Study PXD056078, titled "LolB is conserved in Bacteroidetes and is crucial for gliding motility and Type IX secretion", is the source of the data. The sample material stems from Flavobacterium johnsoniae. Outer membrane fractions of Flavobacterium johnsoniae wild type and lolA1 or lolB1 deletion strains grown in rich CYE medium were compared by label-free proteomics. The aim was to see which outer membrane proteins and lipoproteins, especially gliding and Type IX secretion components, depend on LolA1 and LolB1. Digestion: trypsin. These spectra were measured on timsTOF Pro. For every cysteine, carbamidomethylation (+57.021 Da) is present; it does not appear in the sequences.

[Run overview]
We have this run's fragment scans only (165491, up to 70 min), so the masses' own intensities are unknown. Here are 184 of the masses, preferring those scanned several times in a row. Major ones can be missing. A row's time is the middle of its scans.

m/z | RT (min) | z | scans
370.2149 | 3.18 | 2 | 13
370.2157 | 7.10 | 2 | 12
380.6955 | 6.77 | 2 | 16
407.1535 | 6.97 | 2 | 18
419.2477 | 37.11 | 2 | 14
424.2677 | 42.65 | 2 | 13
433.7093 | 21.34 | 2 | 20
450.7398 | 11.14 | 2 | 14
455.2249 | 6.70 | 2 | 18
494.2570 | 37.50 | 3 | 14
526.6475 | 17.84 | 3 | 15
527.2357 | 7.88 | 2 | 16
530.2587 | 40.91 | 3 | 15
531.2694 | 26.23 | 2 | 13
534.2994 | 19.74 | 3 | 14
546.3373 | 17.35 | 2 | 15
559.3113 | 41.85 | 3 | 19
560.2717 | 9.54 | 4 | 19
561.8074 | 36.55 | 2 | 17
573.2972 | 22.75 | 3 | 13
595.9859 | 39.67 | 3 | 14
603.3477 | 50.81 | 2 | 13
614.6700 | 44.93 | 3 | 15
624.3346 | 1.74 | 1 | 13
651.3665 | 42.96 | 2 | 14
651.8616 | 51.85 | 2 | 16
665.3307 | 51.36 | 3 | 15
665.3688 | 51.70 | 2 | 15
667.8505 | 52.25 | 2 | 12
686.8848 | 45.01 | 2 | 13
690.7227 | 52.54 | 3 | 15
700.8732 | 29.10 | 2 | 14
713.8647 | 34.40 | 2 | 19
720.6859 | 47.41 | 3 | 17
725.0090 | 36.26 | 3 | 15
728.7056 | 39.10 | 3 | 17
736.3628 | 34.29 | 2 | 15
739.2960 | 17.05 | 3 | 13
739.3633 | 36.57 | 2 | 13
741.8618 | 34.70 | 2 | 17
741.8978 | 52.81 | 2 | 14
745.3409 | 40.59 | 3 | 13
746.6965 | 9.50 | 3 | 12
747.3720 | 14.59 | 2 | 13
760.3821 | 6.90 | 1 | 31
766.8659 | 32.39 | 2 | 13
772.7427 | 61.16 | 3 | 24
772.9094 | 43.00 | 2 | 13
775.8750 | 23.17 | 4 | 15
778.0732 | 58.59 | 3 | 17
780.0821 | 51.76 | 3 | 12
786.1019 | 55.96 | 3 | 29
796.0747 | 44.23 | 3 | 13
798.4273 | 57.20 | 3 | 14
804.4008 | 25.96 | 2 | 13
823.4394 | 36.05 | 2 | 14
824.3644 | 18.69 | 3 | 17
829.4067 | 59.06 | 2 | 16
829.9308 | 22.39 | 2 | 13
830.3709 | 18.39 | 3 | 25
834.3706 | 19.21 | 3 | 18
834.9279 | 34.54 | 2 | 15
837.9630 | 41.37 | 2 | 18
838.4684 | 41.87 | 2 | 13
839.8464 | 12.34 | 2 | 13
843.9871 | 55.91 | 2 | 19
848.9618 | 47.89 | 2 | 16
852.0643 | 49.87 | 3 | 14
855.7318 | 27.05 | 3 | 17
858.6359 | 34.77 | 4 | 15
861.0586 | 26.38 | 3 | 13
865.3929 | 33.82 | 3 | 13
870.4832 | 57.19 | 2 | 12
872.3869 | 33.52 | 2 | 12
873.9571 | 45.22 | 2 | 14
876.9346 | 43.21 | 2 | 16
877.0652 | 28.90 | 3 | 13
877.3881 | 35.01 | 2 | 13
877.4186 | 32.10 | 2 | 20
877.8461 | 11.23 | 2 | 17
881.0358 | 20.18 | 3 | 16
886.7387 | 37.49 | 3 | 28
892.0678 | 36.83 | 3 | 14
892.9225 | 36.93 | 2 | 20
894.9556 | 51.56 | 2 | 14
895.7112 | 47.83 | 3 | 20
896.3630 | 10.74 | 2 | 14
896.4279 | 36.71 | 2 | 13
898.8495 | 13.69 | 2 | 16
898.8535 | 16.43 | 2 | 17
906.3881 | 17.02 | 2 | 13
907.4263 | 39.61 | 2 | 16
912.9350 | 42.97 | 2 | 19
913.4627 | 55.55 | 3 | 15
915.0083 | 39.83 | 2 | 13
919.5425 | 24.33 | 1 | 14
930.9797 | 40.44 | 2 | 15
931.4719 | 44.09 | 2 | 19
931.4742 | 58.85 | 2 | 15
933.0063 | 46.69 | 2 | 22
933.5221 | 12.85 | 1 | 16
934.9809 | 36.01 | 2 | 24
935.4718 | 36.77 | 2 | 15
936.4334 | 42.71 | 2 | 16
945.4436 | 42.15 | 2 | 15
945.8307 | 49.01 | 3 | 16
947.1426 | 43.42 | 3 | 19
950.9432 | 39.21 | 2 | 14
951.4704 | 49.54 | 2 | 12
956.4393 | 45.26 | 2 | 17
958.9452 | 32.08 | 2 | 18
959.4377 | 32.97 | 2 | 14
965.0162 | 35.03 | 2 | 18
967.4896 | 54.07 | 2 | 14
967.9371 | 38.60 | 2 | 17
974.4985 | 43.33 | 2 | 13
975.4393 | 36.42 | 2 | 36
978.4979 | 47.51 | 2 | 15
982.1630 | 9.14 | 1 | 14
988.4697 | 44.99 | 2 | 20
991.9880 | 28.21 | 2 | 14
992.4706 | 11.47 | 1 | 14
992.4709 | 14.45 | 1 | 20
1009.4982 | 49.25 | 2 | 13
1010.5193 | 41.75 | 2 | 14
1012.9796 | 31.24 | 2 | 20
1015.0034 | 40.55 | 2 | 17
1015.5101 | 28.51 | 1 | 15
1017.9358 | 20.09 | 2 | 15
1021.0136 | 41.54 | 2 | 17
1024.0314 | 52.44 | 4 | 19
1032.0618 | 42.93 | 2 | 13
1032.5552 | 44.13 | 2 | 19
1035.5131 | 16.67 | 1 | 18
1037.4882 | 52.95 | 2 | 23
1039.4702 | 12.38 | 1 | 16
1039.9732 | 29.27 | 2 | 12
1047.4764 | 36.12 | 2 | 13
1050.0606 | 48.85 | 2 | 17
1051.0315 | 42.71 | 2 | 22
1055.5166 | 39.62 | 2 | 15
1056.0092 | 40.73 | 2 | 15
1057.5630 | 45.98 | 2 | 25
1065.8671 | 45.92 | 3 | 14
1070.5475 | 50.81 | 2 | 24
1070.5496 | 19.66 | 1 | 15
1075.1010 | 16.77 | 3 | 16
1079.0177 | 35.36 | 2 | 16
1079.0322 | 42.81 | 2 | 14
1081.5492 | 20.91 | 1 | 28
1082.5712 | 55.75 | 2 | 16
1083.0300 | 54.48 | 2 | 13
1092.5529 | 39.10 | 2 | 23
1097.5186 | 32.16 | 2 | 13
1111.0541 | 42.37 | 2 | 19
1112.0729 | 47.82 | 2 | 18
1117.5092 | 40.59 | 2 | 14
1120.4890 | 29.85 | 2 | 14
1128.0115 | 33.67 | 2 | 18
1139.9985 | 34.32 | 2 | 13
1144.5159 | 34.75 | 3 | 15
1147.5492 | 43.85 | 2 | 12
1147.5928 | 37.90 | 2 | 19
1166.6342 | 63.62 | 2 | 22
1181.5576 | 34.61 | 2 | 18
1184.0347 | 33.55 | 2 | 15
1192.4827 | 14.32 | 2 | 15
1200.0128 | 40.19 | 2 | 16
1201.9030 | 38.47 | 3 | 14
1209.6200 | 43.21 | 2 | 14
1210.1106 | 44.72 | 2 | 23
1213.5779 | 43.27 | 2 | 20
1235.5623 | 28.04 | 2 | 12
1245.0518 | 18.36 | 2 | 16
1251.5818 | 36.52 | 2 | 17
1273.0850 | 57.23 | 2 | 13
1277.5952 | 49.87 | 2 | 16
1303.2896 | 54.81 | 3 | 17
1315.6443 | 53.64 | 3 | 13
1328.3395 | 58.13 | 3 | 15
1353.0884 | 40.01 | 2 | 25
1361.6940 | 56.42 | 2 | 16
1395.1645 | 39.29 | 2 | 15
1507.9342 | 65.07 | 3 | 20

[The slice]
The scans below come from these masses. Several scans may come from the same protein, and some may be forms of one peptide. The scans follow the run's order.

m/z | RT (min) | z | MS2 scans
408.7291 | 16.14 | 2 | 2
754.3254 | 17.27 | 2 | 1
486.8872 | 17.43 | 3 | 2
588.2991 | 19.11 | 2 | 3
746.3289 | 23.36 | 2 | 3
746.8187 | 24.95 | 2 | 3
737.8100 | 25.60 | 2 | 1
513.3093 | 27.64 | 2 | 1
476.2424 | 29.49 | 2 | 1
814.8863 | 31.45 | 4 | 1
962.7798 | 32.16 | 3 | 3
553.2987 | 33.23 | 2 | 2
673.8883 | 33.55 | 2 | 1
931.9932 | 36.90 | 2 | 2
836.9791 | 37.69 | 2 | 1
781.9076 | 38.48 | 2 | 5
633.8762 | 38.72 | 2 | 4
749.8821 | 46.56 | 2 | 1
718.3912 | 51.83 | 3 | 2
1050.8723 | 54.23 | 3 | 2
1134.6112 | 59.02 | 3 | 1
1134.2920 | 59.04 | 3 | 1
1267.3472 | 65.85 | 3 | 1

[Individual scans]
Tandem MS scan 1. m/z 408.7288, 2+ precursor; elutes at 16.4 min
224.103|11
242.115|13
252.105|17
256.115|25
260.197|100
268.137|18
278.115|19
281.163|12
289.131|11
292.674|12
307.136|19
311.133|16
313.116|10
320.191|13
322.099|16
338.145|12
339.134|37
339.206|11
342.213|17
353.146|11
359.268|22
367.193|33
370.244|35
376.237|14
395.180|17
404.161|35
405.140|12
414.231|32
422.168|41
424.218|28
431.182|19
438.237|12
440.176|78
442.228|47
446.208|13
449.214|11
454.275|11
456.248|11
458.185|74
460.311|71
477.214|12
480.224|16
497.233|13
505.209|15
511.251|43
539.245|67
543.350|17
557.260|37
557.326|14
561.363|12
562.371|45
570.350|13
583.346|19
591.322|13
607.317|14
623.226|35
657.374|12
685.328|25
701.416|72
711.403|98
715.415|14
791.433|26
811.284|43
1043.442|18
Call: DGT[Dehydrated]TTVLK (55%); DGTT[Dehydrated]TVLK (25%); D[Dehydrated]GTTTVLK (5%)
These differ only in where the modification sits.
Protein: Isocitrate dehydrogenase [NADP] (SAMN05444388_10679, A0A1M5PWD0)
Fragment annotation (top candidate): 224.103: internal GT[Dehydrated]T-H2O, 242.115: internal GT[Dehydrated]T, 260.197: y2, 339.134: b4-H2O, 342.213: y7-H2O++, 359.268: y3, 440.176: b5-H2O, 458.185: b5, 460.311: y4, 539.245: b6-H2O, 543.350: y5-H2O, 557.260: b6, 561.363: y5, 701.416: y7

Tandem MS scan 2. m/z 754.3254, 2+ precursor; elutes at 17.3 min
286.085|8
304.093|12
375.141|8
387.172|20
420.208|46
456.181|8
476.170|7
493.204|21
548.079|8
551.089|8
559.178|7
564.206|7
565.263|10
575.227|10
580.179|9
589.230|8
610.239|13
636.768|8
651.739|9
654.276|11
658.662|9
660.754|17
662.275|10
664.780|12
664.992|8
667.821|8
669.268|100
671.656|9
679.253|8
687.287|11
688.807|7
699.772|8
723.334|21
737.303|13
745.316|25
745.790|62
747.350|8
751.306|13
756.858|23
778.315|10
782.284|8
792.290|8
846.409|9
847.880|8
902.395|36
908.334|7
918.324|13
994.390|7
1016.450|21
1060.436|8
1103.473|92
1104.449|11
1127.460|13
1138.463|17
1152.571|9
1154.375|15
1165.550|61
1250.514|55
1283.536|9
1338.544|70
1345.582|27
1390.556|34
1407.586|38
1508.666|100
Call: VASM[Oxidation]SNGDFYGSEK (99%)
Protein: Isocitrate dehydrogenase [NADP] (SAMN05444388_10679, A0A1M5PWD0)
Fragment annotation: 387.172: b4-H2O, 420.208: y4, 565.263: y5-H2O, 589.230: b6-NH3, 660.754: y12-NH3++, 669.268: y12++, 745.316: parent-H2O++, 778.315: b8, 902.395: y8, 908.334: b9-NH3, 1016.450: y9, 1103.473: y10, 1127.460: b11-H2O, 1250.514: y11, 1390.556: y13-H2O

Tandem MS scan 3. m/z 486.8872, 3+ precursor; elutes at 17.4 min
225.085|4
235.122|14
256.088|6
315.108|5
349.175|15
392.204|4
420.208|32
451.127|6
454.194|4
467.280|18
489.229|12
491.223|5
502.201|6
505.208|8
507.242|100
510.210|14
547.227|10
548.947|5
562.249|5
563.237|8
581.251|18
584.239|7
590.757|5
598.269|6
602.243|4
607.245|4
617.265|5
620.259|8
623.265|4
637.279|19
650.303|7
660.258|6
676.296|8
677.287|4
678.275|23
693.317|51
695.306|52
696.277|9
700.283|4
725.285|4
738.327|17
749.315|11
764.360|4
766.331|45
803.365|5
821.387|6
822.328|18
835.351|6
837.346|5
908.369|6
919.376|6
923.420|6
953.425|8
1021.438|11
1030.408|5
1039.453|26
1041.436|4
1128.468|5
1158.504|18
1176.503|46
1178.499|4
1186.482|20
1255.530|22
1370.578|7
Call: ANPHSMGAWSADSK (99%)
Protein: Isocitrate dehydrogenase [NADP] (SAMN05444388_10679, A0A1M5PWD0)
Fragment annotation: 349.175: y3, 420.208: y4, 489.229: b5-H2O, 507.242: y5, 510.210: internal PHSMG, 547.227: b11-NH3++, 581.251: internal PHSMGA, 620.259: b6-H2O, 637.279: y12++, 676.296: y6-NH3, 677.287: b7-H2O, 678.275: b7-NH3, 693.317: y6, 695.306: b7, 749.315: b8-NH3, 764.360: y7, 766.331: b8, 803.365: y8-H2O, 821.387: y8, 1021.438: b10-H2O, 1039.453: b10, 1158.504: y11-H2O, 1176.503: y11, 1255.530: y12-H2O, 1370.578: y13-NH3

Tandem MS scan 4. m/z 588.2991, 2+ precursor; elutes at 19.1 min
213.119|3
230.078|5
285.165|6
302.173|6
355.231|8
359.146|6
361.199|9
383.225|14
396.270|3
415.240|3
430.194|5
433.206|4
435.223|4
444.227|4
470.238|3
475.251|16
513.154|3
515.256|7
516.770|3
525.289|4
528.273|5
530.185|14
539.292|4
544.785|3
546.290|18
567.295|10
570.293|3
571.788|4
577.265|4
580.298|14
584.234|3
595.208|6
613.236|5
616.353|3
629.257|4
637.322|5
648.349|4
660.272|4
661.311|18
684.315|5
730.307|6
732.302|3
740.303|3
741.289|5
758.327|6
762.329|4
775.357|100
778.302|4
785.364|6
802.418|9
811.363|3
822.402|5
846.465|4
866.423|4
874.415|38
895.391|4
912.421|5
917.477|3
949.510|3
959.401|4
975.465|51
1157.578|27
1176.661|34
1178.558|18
Call: SLTVNDANDVK (99%)
Protein: Isocitrate dehydrogenase [NADP] (SAMN05444388_10679, A0A1M5PWD0)
Fragment annotation: 230.078: internal ND, 302.173: b3, 383.225: b4-H2O, 430.194: internal TVND, 475.251: y4, 528.273: y5-H2O, 544.785: y10++, 546.290: y5, 661.311: y6, 684.315: b7-NH3, 758.327: y7-NH3, 775.357: y7, 874.415: y8, 912.421: b9-H2O, 975.465: y9

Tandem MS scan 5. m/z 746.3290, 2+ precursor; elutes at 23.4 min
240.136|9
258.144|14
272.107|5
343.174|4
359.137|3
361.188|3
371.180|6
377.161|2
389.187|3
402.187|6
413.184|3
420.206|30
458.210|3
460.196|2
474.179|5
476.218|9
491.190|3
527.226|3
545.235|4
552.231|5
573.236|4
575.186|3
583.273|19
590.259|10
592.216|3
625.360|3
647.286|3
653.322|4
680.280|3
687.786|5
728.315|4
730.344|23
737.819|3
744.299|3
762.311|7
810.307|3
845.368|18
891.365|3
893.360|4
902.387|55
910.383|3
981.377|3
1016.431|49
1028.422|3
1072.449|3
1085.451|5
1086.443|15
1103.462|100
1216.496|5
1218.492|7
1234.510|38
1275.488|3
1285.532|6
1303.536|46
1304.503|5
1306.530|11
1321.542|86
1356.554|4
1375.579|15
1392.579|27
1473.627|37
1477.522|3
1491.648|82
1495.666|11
Compared with scan 2, this peptide measures about 15.99 Da lighter. The peaks in common include scan 2's y4, y8, y9 and y10. Moved by the same mass: that scan's b8 to 762.311, y11 to 1234.510.
Call: VASMSNGDFYGSEK (99%)
Protein: Isocitrate dehydrogenase [NADP] (SAMN05444388_10679, A0A1M5PWD0)
Fragment annotation: 240.136: b3-H2O, 258.144: b3, 361.188: a4, 371.180: b4-H2O, 389.187: b4, 420.206: y4, 458.210: b5-H2O, 476.218: b5, 552.231: y10++, 573.236: b6-NH3, 583.273: y5, 590.259: b6, 647.286: b7, 687.786: y13-H2O++, 730.344: y6, 737.819: parent-NH3++, 744.299: b8-H2O, 762.311: b8, 845.368: y7, 891.365: b9-H2O, 902.387: y8, 1016.431: y9, 1072.449: b10, 1085.451: y10-H2O, 1086.443: y10-NH3, 1103.462: y10, 1216.496: b12, 1234.510: y11, 1303.536: y12-H2O, 1304.503: y12-NH3, 1321.542: y12, 1392.579: y13, 1491.648: parent

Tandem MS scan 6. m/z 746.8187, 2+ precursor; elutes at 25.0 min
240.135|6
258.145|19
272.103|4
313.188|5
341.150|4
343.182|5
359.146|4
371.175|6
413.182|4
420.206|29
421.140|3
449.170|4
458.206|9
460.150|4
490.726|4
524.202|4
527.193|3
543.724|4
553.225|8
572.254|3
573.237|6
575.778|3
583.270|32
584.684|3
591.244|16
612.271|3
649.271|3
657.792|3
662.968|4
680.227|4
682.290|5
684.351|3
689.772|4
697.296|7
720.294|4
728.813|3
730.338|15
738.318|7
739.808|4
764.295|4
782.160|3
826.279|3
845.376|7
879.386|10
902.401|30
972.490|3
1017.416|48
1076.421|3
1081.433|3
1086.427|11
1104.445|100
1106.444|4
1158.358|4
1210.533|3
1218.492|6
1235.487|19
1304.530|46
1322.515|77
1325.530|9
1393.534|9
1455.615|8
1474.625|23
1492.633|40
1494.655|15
Relative to scan 5, the neutral mass is about 0.98 Da heavier. The peaks in common include scan 5's b3, y4, y5, y6, y7 and y8. Shifted by that mass: that scan's b6 to 591.244, y9 to 1017.416, y10 to 1104.445, y11 to 1235.487, y12 to 1322.515.
Call: VASMSN[Deamidated]GDFYGSEK (99%)
Protein: Isocitrate dehydrogenase [NADP] (SAMN05444388_10679, A0A1M5PWD0)
Fragment annotation: 240.135: b3-H2O, 258.145: b3, 371.175: b4-H2O, 420.206: y4, 421.140: internal SMSN[Deamidated], 458.206: b5-H2O, 543.724: y10-H2O++, 573.237: b6-H2O, 583.270: y5, 591.244: b6, 730.338: y6, 845.376: y7, 902.401: y8, 1017.416: y9, 1086.427: y10-H2O, 1104.445: y10, 1235.487: y11, 1304.530: y12-H2O, 1322.515: y12, 1393.534: y13, 1492.633: parent

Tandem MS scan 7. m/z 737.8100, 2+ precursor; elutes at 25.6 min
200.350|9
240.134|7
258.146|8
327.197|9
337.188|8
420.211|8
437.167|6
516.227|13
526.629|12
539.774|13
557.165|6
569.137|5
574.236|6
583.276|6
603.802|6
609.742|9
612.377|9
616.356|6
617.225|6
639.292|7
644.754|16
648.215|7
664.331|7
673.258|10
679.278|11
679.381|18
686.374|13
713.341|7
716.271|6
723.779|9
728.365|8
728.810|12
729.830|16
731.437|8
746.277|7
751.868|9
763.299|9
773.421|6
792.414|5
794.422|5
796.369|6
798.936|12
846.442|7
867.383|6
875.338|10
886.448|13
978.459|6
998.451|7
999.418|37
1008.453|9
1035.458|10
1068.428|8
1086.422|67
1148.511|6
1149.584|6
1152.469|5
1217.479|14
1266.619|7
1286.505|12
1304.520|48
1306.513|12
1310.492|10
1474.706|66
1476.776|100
Call: VASMSN[Ammonia-loss]GDFYGSEK (35%)
Protein: Isocitrate dehydrogenase [NADP] (SAMN05444388_10679, A0A1M5PWD0), if the peptide is right
Fragment annotation: 240.134: b3-H2O, 258.146: b3, 420.211: y4, 437.167: internal YGSE, 583.276: y5, 679.278: y13-H2O++, 728.810: parent-H2O++, 875.338: b9-NH3, 999.418: y9, 1068.428: y10-H2O, 1217.479: y11, 1286.505: y12-H2O, 1304.520: y12, 1310.492: b13-H2O

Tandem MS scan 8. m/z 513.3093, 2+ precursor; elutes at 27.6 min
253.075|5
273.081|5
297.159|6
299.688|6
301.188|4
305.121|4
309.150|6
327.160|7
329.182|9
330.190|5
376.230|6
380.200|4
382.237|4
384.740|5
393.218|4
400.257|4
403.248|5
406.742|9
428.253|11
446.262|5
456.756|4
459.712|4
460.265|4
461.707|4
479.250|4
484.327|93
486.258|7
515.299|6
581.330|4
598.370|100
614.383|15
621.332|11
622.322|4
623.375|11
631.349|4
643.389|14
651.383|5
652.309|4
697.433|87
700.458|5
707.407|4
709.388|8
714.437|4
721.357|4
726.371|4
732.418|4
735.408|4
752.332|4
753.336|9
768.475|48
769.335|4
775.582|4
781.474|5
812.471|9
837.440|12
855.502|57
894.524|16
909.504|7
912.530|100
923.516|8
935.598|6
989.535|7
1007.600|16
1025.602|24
Call: LGSAVNPVLR (99%)
Protein: Isocitrate dehydrogenase [NADP] (SAMN05444388_10679, A0A1M5PWD0)
Fragment annotation: 299.688: y5++, 301.188: a4, 329.182: b4, 376.230: y7-NH3++, 384.740: y7++, 400.257: a5, 428.253: b5, 484.327: y4, 598.370: y5, 621.332: b7-H2O, 622.322: b7-NH3, 697.433: y6, 768.475: y7, 855.502: y8, 894.524: y9-H2O, 912.530: y9

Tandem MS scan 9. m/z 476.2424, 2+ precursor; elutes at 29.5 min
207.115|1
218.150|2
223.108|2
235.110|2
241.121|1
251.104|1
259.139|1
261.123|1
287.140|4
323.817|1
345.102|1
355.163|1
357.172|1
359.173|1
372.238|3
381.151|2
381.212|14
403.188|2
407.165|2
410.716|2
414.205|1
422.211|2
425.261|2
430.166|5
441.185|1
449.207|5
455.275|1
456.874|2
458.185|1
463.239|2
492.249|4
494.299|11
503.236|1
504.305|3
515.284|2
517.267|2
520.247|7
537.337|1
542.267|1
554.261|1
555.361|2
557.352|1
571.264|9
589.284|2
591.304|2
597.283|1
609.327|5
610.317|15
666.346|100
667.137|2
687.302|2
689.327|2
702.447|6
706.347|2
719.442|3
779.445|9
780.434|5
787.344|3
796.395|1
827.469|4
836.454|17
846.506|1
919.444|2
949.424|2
Call: N[Deamidated]GLGDIYAK (99%)
Protein: Isocitrate dehydrogenase [NADP] (SAMN05444388_10679, A0A1M5PWD0)
Fragment annotation: 207.115: internal YA-CO, 218.150: y2, 235.110: internal YA, 381.212: y3, 458.185: b5, 494.299: y4, 571.264: b6, 591.304: y5-H2O, 609.327: y5, 666.346: y6, 779.445: y7, 836.454: y8

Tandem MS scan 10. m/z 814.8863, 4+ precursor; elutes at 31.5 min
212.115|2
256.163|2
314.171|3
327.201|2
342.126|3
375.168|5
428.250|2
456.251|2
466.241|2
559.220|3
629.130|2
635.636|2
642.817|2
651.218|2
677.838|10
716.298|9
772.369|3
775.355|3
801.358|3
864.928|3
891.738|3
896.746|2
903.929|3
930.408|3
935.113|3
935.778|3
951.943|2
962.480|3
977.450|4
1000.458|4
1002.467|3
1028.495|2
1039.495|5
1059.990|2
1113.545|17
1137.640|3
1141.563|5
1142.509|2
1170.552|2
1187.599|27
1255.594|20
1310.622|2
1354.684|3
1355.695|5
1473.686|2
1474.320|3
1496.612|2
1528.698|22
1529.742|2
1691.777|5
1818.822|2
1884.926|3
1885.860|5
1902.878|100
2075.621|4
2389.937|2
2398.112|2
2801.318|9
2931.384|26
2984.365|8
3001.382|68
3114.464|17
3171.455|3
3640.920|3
Call: AAIAELQSHGYNVPNYPEDPQNDSEKEIK (90%)
Protein: Isocitrate dehydrogenase [NADP] (SAMN05444388_10679, A0A1M5PWD0)
Fragment annotation: 256.163: b3, 314.171: internal IAE, 327.201: b4, 375.168: internal PNY, 428.250: a5, 456.251: b5, 466.241: internal LQSH, 642.817: y11-H2O++, 677.838: b13++, 864.928: b16++, 896.746: y23+++, 951.943: y16++, 962.480: y8, 977.450: y25+++, 1141.563: b11, 1170.552: y10-NH3, 1187.599: y10, 1255.594: b12, 1354.684: b13, 1355.695: b13 13C, 1528.698: y13, 1691.777: y14, 1885.860: y16-NH3, 1902.878: y16, 2801.318: y24, 2984.365: y26-NH3, 3001.382: y26, 3114.464: y27

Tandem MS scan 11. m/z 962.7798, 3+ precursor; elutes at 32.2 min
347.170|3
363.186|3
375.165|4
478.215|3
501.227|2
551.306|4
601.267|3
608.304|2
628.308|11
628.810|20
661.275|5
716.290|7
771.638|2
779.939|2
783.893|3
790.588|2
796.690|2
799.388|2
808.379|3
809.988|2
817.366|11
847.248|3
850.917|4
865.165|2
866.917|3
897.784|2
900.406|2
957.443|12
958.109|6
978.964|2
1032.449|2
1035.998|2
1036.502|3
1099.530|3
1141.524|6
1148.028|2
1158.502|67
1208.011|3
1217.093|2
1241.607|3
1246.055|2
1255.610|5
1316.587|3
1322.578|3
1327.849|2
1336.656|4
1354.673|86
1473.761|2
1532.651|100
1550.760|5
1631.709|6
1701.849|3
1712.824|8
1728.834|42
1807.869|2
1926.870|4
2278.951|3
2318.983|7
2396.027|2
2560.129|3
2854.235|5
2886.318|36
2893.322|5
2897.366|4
Compared with scan 10, the neutral mass is about 370.20 Da lighter. The peaks in common include scan 10's b12 and b13. Moved by the same mass: scan 10's y13 to 1158.502 (y10 here), y16 to 1532.651 (y13 here).
Call: AAIAELQSHGYNVPNYPEDPQNDSEK (90%)
Protein: Isocitrate dehydrogenase [NADP] (SAMN05444388_10679, A0A1M5PWD0)
Fragment annotation: 363.186: y3, 375.165: internal PNY, 478.215: y4, 628.308: b12++, 661.275: y11++, 716.290: internal PNYPED, 817.366: y7, 1148.028: b21++, 1158.502: y10, 1255.610: b12, 1336.656: b13-H2O, 1354.673: b13, 1532.651: y13, 1631.709: y14, 1728.834: b16, 1807.869: b17-H2O, 2560.129: y22, 2886.318: parent

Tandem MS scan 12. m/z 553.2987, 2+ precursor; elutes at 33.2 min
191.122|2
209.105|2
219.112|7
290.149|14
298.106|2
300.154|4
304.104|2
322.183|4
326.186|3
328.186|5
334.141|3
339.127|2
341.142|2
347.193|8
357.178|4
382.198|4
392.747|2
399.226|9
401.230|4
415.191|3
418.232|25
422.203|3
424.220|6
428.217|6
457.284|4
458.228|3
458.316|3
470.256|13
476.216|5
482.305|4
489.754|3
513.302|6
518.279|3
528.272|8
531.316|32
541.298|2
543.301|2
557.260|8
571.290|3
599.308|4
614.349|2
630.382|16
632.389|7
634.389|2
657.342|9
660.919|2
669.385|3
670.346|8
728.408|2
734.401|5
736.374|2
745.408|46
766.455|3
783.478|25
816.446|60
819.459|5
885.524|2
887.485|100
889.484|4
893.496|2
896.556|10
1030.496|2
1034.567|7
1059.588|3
Call: AFAADVIAEAK (99%)
Protein: Isocitrate dehydrogenase [NADP] (SAMN05444388_10679, A0A1M5PWD0)
Fragment annotation: 219.112: b2, 290.149: b3, 328.186: internal DVI, 347.193: y3, 357.178: internal AADV, 399.226: internal ADVI, 418.232: y4, 476.216: b5, 513.302: y5-H2O, 531.316: y5, 630.382: y6, 670.346: b7-H2O, 745.408: y7, 816.446: y8, 887.485: y9, 1034.567: y10

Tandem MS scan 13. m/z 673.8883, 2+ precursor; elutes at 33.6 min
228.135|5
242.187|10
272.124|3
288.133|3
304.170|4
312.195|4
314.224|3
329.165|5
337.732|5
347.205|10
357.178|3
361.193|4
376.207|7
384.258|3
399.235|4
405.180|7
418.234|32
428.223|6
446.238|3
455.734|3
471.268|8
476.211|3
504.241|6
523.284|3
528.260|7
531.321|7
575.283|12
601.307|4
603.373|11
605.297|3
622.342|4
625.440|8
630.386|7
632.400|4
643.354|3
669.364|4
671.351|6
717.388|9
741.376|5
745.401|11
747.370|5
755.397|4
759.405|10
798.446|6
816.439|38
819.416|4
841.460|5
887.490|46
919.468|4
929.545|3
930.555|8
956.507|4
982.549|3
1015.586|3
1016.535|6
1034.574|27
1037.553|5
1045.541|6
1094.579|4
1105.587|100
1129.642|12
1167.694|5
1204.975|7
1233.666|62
Compared with scan 12, this peptide measures about 241.18 Da heavier. The peaks in common include scan 12's y4, y6, y7, y8 and y9. Moved by the same mass: that scan's b3 to 531.321 (b5 here), b5 to 717.388 (b7 here).
Call: LKAFAADVIAEAK (99%)
Protein: Isocitrate dehydrogenase [NADP] (SAMN05444388_10679, A0A1M5PWD0)
Fragment annotation: 242.187: b2, 272.124: internal AEA, 347.205: internal KAF, 357.178: internal AADV, 418.234: y4, 531.321: b5, 630.386: y6, 717.388: b7, 745.401: y7, 798.446: b8-H2O, 816.439: y8, 887.490: y9, 929.545: b9, 1016.535: y10-H2O, 1105.587: y11, 1129.642: b11, 1233.666: y12

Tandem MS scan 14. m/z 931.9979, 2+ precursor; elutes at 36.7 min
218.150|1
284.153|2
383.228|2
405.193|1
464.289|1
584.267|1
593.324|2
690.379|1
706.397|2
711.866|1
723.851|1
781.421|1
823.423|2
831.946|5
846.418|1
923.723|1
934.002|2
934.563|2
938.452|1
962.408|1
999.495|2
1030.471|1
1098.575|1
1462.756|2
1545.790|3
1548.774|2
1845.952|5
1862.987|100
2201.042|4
Call: SLTVNDANDVKIEFVAK (90%)
Protein: Isocitrate dehydrogenase [NADP] (SAMN05444388_10679, A0A1M5PWD0)
Fragment annotation: 218.150: y2, 383.228: b4-H2O, 464.289: y4, 593.324: y5, 781.421: y14++, 823.423: b15++, 831.946: y15++, 1462.756: y13, 1862.987: parent

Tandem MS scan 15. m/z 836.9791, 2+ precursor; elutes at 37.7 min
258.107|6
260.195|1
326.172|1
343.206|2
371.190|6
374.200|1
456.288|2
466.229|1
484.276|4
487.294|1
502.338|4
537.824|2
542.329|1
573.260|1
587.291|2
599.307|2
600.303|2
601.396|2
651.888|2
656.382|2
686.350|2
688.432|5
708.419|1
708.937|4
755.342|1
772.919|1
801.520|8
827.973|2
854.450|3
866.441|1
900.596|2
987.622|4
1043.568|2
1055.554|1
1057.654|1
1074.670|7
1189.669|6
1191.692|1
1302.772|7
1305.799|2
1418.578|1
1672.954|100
Call: AGEIIDSSVLSVNKLK (99%)
Protein: Isocitrate dehydrogenase [NADP] (SAMN05444388_10679, A0A1M5PWD0)
Fragment annotation: 258.107: b3, 260.195: y2, 371.190: b4, 484.276: b5, 502.338: y4, 537.824: y10++, 599.307: b6, 601.396: y5, 651.888: y12++, 688.432: y6, 708.419: y13++, 755.342: b8-H2O, 801.520: y7, 827.973: parent-H2O++, 900.596: y8, 987.622: y9, 1074.670: y10, 1189.669: y11, 1302.772: y12, 1672.954: parent

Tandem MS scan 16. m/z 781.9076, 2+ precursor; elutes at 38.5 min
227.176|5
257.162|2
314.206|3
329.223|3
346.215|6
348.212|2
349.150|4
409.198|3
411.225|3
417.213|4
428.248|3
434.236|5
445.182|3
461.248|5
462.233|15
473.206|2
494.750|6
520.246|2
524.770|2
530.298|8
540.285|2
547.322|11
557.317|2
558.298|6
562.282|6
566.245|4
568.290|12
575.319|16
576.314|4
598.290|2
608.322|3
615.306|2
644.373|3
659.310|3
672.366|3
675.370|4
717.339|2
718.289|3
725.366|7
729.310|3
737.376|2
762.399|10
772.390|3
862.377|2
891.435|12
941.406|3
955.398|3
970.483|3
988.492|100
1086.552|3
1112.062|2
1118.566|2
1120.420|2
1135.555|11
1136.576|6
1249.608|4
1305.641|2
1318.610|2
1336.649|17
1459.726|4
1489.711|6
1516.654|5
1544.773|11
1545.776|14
Call: ILSNFPESLTDAQK (99%)
Protein: Isocitrate dehydrogenase [NADP] (SAMN05444388_10679, A0A1M5PWD0)
Fragment annotation: 227.176: b2, 257.162: y2-H2O, 314.206: b3, 346.215: y3, 349.150: internal SNF, 411.225: b4-NH3, 428.248: b4, 462.233: internal LSNF, 494.750: y9++, 547.322: a5, 557.317: b5-H2O, 558.298: b5-NH3, 562.282: y5, 568.290: y10++, 575.319: b5, 644.373: a6, 672.366: b6, 675.370: y6, 725.366: y13++, 762.399: y7, 891.435: y8, 970.483: y9-H2O, 988.492: y9, 1135.555: y10, 1249.608: y11, 1318.610: y12-H2O, 1336.649: y12

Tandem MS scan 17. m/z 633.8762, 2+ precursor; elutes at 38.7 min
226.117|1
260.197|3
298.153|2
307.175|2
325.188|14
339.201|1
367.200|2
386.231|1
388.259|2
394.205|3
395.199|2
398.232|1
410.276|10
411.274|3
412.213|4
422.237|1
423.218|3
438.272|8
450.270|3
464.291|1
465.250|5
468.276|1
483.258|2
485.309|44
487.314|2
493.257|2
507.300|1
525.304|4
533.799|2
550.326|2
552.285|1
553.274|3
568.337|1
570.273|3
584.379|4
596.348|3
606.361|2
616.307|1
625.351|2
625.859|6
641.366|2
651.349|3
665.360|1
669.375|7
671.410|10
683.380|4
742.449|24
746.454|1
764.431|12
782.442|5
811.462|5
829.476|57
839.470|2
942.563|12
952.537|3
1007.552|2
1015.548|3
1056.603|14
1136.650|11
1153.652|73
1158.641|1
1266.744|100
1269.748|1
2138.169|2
Call: LPNISASVPQLK (99%)
Protein: Isocitrate dehydrogenase [NADP] (SAMN05444388_10679, A0A1M5PWD0)
Fragment annotation: 226.117: internal PQ, 260.197: y2, 307.175: b3-H2O, 325.188: b3, 339.201: internal PQL, 388.259: y3, 410.276: a4, 438.272: b4, 483.258: internal PNISA, 485.309: y4, 507.300: b5-H2O, 525.304: b5, 584.379: y5, 596.348: b6, 665.360: b7-H2O, 671.410: y6, 683.380: b7, 742.449: y7, 764.431: b8-H2O, 782.442: b8, 811.462: y8-H2O, 829.476: y8, 942.563: y9, 1007.552: b10, 1056.603: y10, 1153.652: y11, 1266.744: parent

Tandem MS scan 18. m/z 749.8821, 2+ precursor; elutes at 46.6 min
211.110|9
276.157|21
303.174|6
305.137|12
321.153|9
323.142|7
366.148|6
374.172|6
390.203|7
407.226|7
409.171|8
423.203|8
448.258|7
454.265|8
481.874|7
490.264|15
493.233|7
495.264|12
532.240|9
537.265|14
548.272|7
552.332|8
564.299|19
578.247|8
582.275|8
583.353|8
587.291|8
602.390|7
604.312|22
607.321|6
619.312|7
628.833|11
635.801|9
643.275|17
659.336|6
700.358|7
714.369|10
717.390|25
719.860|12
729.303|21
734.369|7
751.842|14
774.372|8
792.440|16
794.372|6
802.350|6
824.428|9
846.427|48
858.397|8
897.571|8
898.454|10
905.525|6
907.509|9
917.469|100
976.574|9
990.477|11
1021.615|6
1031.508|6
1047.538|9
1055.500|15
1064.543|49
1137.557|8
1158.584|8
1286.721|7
Call: YASLFAELNVDTR (99%)
Protein: Isocitrate dehydrogenase [NADP] (SAMN05444388_10679, A0A1M5PWD0)
Fragment annotation: 374.172: y3-NH3, 490.264: y4, 604.312: y5, 659.336: y12-H2O++, 700.358: y6-NH3, 717.390: y6, 846.427: y7, 917.469: y8, 1064.543: y9

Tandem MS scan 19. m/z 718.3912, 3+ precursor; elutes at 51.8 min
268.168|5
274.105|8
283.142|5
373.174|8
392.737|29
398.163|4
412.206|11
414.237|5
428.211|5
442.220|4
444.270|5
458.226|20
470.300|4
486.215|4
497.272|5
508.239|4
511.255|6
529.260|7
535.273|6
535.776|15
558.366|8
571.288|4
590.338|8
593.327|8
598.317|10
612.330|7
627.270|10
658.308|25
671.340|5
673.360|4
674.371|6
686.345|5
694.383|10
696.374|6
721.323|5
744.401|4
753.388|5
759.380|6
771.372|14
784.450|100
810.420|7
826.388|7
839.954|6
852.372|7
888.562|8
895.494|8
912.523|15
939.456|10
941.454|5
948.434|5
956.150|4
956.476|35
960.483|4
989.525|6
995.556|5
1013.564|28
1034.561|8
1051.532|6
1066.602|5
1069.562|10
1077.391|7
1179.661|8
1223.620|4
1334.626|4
Call: TGDALAELGQLATQPEANIIK (99%)
Protein: Isocitrate dehydrogenase [NADP] (SAMN05444388_10679, A0A1M5PWD0)
Fragment annotation: 274.105: b3, 392.737: y7++, 414.237: internal QLAT, 458.226: b5, 470.300: y4-NH3, 511.255: b6-H2O, 529.260: b6, 558.366: y5, 590.338: y11-H2O++, 658.308: b7, 753.388: b8-H2O, 784.450: y7, 839.954: y16-NH3++, 895.494: y8-NH3, 912.523: y8, 939.456: b10-NH3, 956.476: b10, 989.525: y19-NH3++, 995.556: y9-H2O, 1013.564: y9, 1051.532: b11-H2O, 1066.602: y10-H2O, 1069.562: b11, 1179.661: y11-H2O, 1223.620: b13-H2O

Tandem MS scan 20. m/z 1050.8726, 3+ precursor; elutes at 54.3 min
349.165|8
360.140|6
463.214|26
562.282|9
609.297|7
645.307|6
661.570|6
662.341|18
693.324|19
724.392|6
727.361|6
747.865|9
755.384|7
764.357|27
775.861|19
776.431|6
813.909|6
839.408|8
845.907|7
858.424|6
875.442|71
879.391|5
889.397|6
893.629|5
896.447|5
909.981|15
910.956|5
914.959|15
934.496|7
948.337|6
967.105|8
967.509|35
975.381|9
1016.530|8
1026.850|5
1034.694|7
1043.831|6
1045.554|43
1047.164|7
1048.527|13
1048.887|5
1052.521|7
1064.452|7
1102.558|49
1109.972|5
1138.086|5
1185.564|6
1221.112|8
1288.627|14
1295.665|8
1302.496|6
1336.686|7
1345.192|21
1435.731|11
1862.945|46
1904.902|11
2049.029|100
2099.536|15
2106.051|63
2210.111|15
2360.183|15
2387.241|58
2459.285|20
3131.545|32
Call: IAGRPEQAEVEAAIDQAIADGPALAMVNSDK (90%)
Protein: Isocitrate dehydrogenase [NADP] (SAMN05444388_10679, A0A1M5PWD0) (or a close relative)
Fragment annotation: 349.165: y3, 463.214: y4, 562.282: y5, 609.297: y12++, 693.324: y6, 764.357: y7, 858.424: y17++, 875.442: b17++, 914.959: y18++, 967.509: b19++, 1045.554: y10, 1102.558: y11, 1221.112: b25-NH3++, 1288.627: y13, 1435.731: b14, 1862.945: b18, 2049.029: b20, 2106.051: b21, 2387.241: b24

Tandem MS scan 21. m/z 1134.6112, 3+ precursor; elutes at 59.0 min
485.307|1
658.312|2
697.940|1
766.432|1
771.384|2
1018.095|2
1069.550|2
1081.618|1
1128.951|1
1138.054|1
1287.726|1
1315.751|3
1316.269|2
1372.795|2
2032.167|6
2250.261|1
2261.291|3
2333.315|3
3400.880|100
Call: TGDALAELGQLATQ[Deamidated]PEANIIKLPNISASVPQLK (25%); TGDALAELGQLATQPEANIIKLPNISASVPQLK as its M+1 isotope (20%)
Protein: Isocitrate dehydrogenase [NADP] (SAMN05444388_10679, A0A1M5PWD0), if the peptide is right
Fragment annotation (top candidate): 485.307: y4, 658.312: b7, 771.384: b8, 1069.550: b11, 1128.951: parent-NH3+++, 1287.726: y24++, 1372.795: y26++, 2032.167: y19, 2333.315: y22

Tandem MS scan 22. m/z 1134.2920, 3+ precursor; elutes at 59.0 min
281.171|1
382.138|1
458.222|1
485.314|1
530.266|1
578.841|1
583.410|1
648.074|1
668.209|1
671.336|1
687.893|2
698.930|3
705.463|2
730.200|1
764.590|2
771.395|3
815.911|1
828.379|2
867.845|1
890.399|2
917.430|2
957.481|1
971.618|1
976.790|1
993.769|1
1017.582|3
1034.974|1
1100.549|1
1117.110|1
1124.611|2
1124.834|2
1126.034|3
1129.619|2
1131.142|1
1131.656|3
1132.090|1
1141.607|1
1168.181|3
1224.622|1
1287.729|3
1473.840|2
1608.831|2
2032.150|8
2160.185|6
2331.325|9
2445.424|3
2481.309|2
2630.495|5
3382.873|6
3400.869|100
Call: TGDALAELGQLATQPEANIIKLPNISASVPQLK (60%)
Protein: Isocitrate dehydrogenase [NADP] (SAMN05444388_10679, A0A1M5PWD0), if the peptide is right
Fragment annotation: 458.222: b5, 485.314: y4, 771.395: b8, 1124.611: b22++, 1131.142: y21++, 1224.622: b13-NH3, 2032.150: y19, 2445.424: y23, 2630.495: y25, 3400.869: parent

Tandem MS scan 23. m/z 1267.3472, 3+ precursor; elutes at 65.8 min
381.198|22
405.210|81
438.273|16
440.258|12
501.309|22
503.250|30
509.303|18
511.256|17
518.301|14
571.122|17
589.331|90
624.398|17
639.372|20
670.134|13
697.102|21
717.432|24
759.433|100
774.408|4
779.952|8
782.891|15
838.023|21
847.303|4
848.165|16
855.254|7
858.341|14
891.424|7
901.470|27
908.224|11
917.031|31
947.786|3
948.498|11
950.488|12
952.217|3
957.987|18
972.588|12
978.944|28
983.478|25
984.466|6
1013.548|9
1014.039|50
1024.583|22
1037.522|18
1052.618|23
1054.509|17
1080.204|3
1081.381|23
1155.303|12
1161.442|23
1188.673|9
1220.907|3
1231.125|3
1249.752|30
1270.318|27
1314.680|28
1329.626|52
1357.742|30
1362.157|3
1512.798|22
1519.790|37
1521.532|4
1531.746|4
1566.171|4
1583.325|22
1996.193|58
Call: IFYTLTDEAPLLATYSLLPIVQAFTSTAGIAIETR (60%)
Protein: Isocitrate dehydrogenase [NADP] (SAMN05444388_10679, A0A1M5PWD0), if the peptide is right
Fragment annotation: 405.210: y3, 438.273: internal PIVQ, 518.301: y4, 589.331: y5, 759.433: y7, 774.408: y15-NH3++, 983.478: b8, 1054.509: b9

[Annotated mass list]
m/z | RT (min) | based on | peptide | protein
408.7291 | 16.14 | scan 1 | DGT[Dehydrated]TTVLK (site uncertain) | Isocitrate dehydrogenase [NADP] (A0A1M5PWD0)
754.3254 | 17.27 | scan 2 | VASM[Oxidation]SNGDFYGSEK | Isocitrate dehydrogenase [NADP] (A0A1M5PWD0)
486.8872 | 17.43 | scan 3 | ANPHSMGAWSADSK | Isocitrate dehydrogenase [NADP] (A0A1M5PWD0)
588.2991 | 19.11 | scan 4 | SLTVNDANDVK | Isocitrate dehydrogenase [NADP] (A0A1M5PWD0)
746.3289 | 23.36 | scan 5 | VASMSNGDFYGSEK | Isocitrate dehydrogenase [NADP] (A0A1M5PWD0)
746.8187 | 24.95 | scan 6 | VASMSN[Deamidated]GDFYGSEK | Isocitrate dehydrogenase [NADP] (A0A1M5PWD0)
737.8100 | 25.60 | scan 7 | VASMSN[Ammonia-loss]GDFYGSEK (only a guess) | Isocitrate dehydrogenase [NADP] (A0A1M5PWD0), if the peptide is right
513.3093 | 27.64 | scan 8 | LGSAVNPVLR | Isocitrate dehydrogenase [NADP] (A0A1M5PWD0)
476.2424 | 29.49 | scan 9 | N[Deamidated]GLGDIYAK | Isocitrate dehydrogenase [NADP] (A0A1M5PWD0)
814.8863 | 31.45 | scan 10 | AAIAELQSHGYNVPNYPEDPQNDSEKEIK | Isocitrate dehydrogenase [NADP] (A0A1M5PWD0)
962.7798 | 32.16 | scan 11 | AAIAELQSHGYNVPNYPEDPQNDSEK | Isocitrate dehydrogenase [NADP] (A0A1M5PWD0)
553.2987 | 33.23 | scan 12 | AFAADVIAEAK | Isocitrate dehydrogenase [NADP] (A0A1M5PWD0)
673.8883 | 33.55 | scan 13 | LKAFAADVIAEAK | Isocitrate dehydrogenase [NADP] (A0A1M5PWD0)
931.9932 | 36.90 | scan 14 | SLTVNDANDVKIEFVAK | Isocitrate dehydrogenase [NADP] (A0A1M5PWD0)
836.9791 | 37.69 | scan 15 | AGEIIDSSVLSVNKLK | Isocitrate dehydrogenase [NADP] (A0A1M5PWD0)
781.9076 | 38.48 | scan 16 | ILSNFPESLTDAQK | Isocitrate dehydrogenase [NADP] (A0A1M5PWD0)
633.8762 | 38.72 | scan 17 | LPNISASVPQLK | Isocitrate dehydrogenase [NADP] (A0A1M5PWD0)
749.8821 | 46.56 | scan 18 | YASLFAELNVDTR | Isocitrate dehydrogenase [NADP] (A0A1M5PWD0)
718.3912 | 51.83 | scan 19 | TGDALAELGQLATQPEANIIK | Isocitrate dehydrogenase [NADP] (A0A1M5PWD0)
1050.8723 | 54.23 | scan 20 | IAGRPEQAEVEAAIDQAIADGPALAMVNSDK | Isocitrate dehydrogenase [NADP] (A0A1M5PWD0) (or a close relative)
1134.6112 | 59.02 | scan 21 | TGDALAELGQLATQ[Deamidated]PEANIIKLPNISASVPQLK (only a guess) | Isocitrate dehydrogenase [NADP] (A0A1M5PWD0), if the peptide is right
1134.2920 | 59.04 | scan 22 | TGDALAELGQLATQPEANIIKLPNISASVPQLK (uncertain) | Isocitrate dehydrogenase [NADP] (A0A1M5PWD0), if the peptide is right
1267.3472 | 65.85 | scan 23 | IFYTLTDEAPLLATYSLLPIVQAFTSTAGIAIETR (uncertain) | Isocitrate dehydrogenase [NADP] (A0A1M5PWD0), if the peptide is right

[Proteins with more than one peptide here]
- Scans 1, 2, 3, 4, 5, 6, 8, 9, 10, 11, 12, 13, 14, 15, 16, 17, 18, 19 and 20: 17 peptides of Isocitrate dehydrogenase [NADP] (SAMN05444388_10679, A0A1M5PWD0). These scans cover residues 49-124, 131-140, 158-171, 174-212, 219-245 and 283-335 of its 740 residues. 1 of the peptides could also come from a close relative. Scans 7, 21, 22 and 23 may belong here too.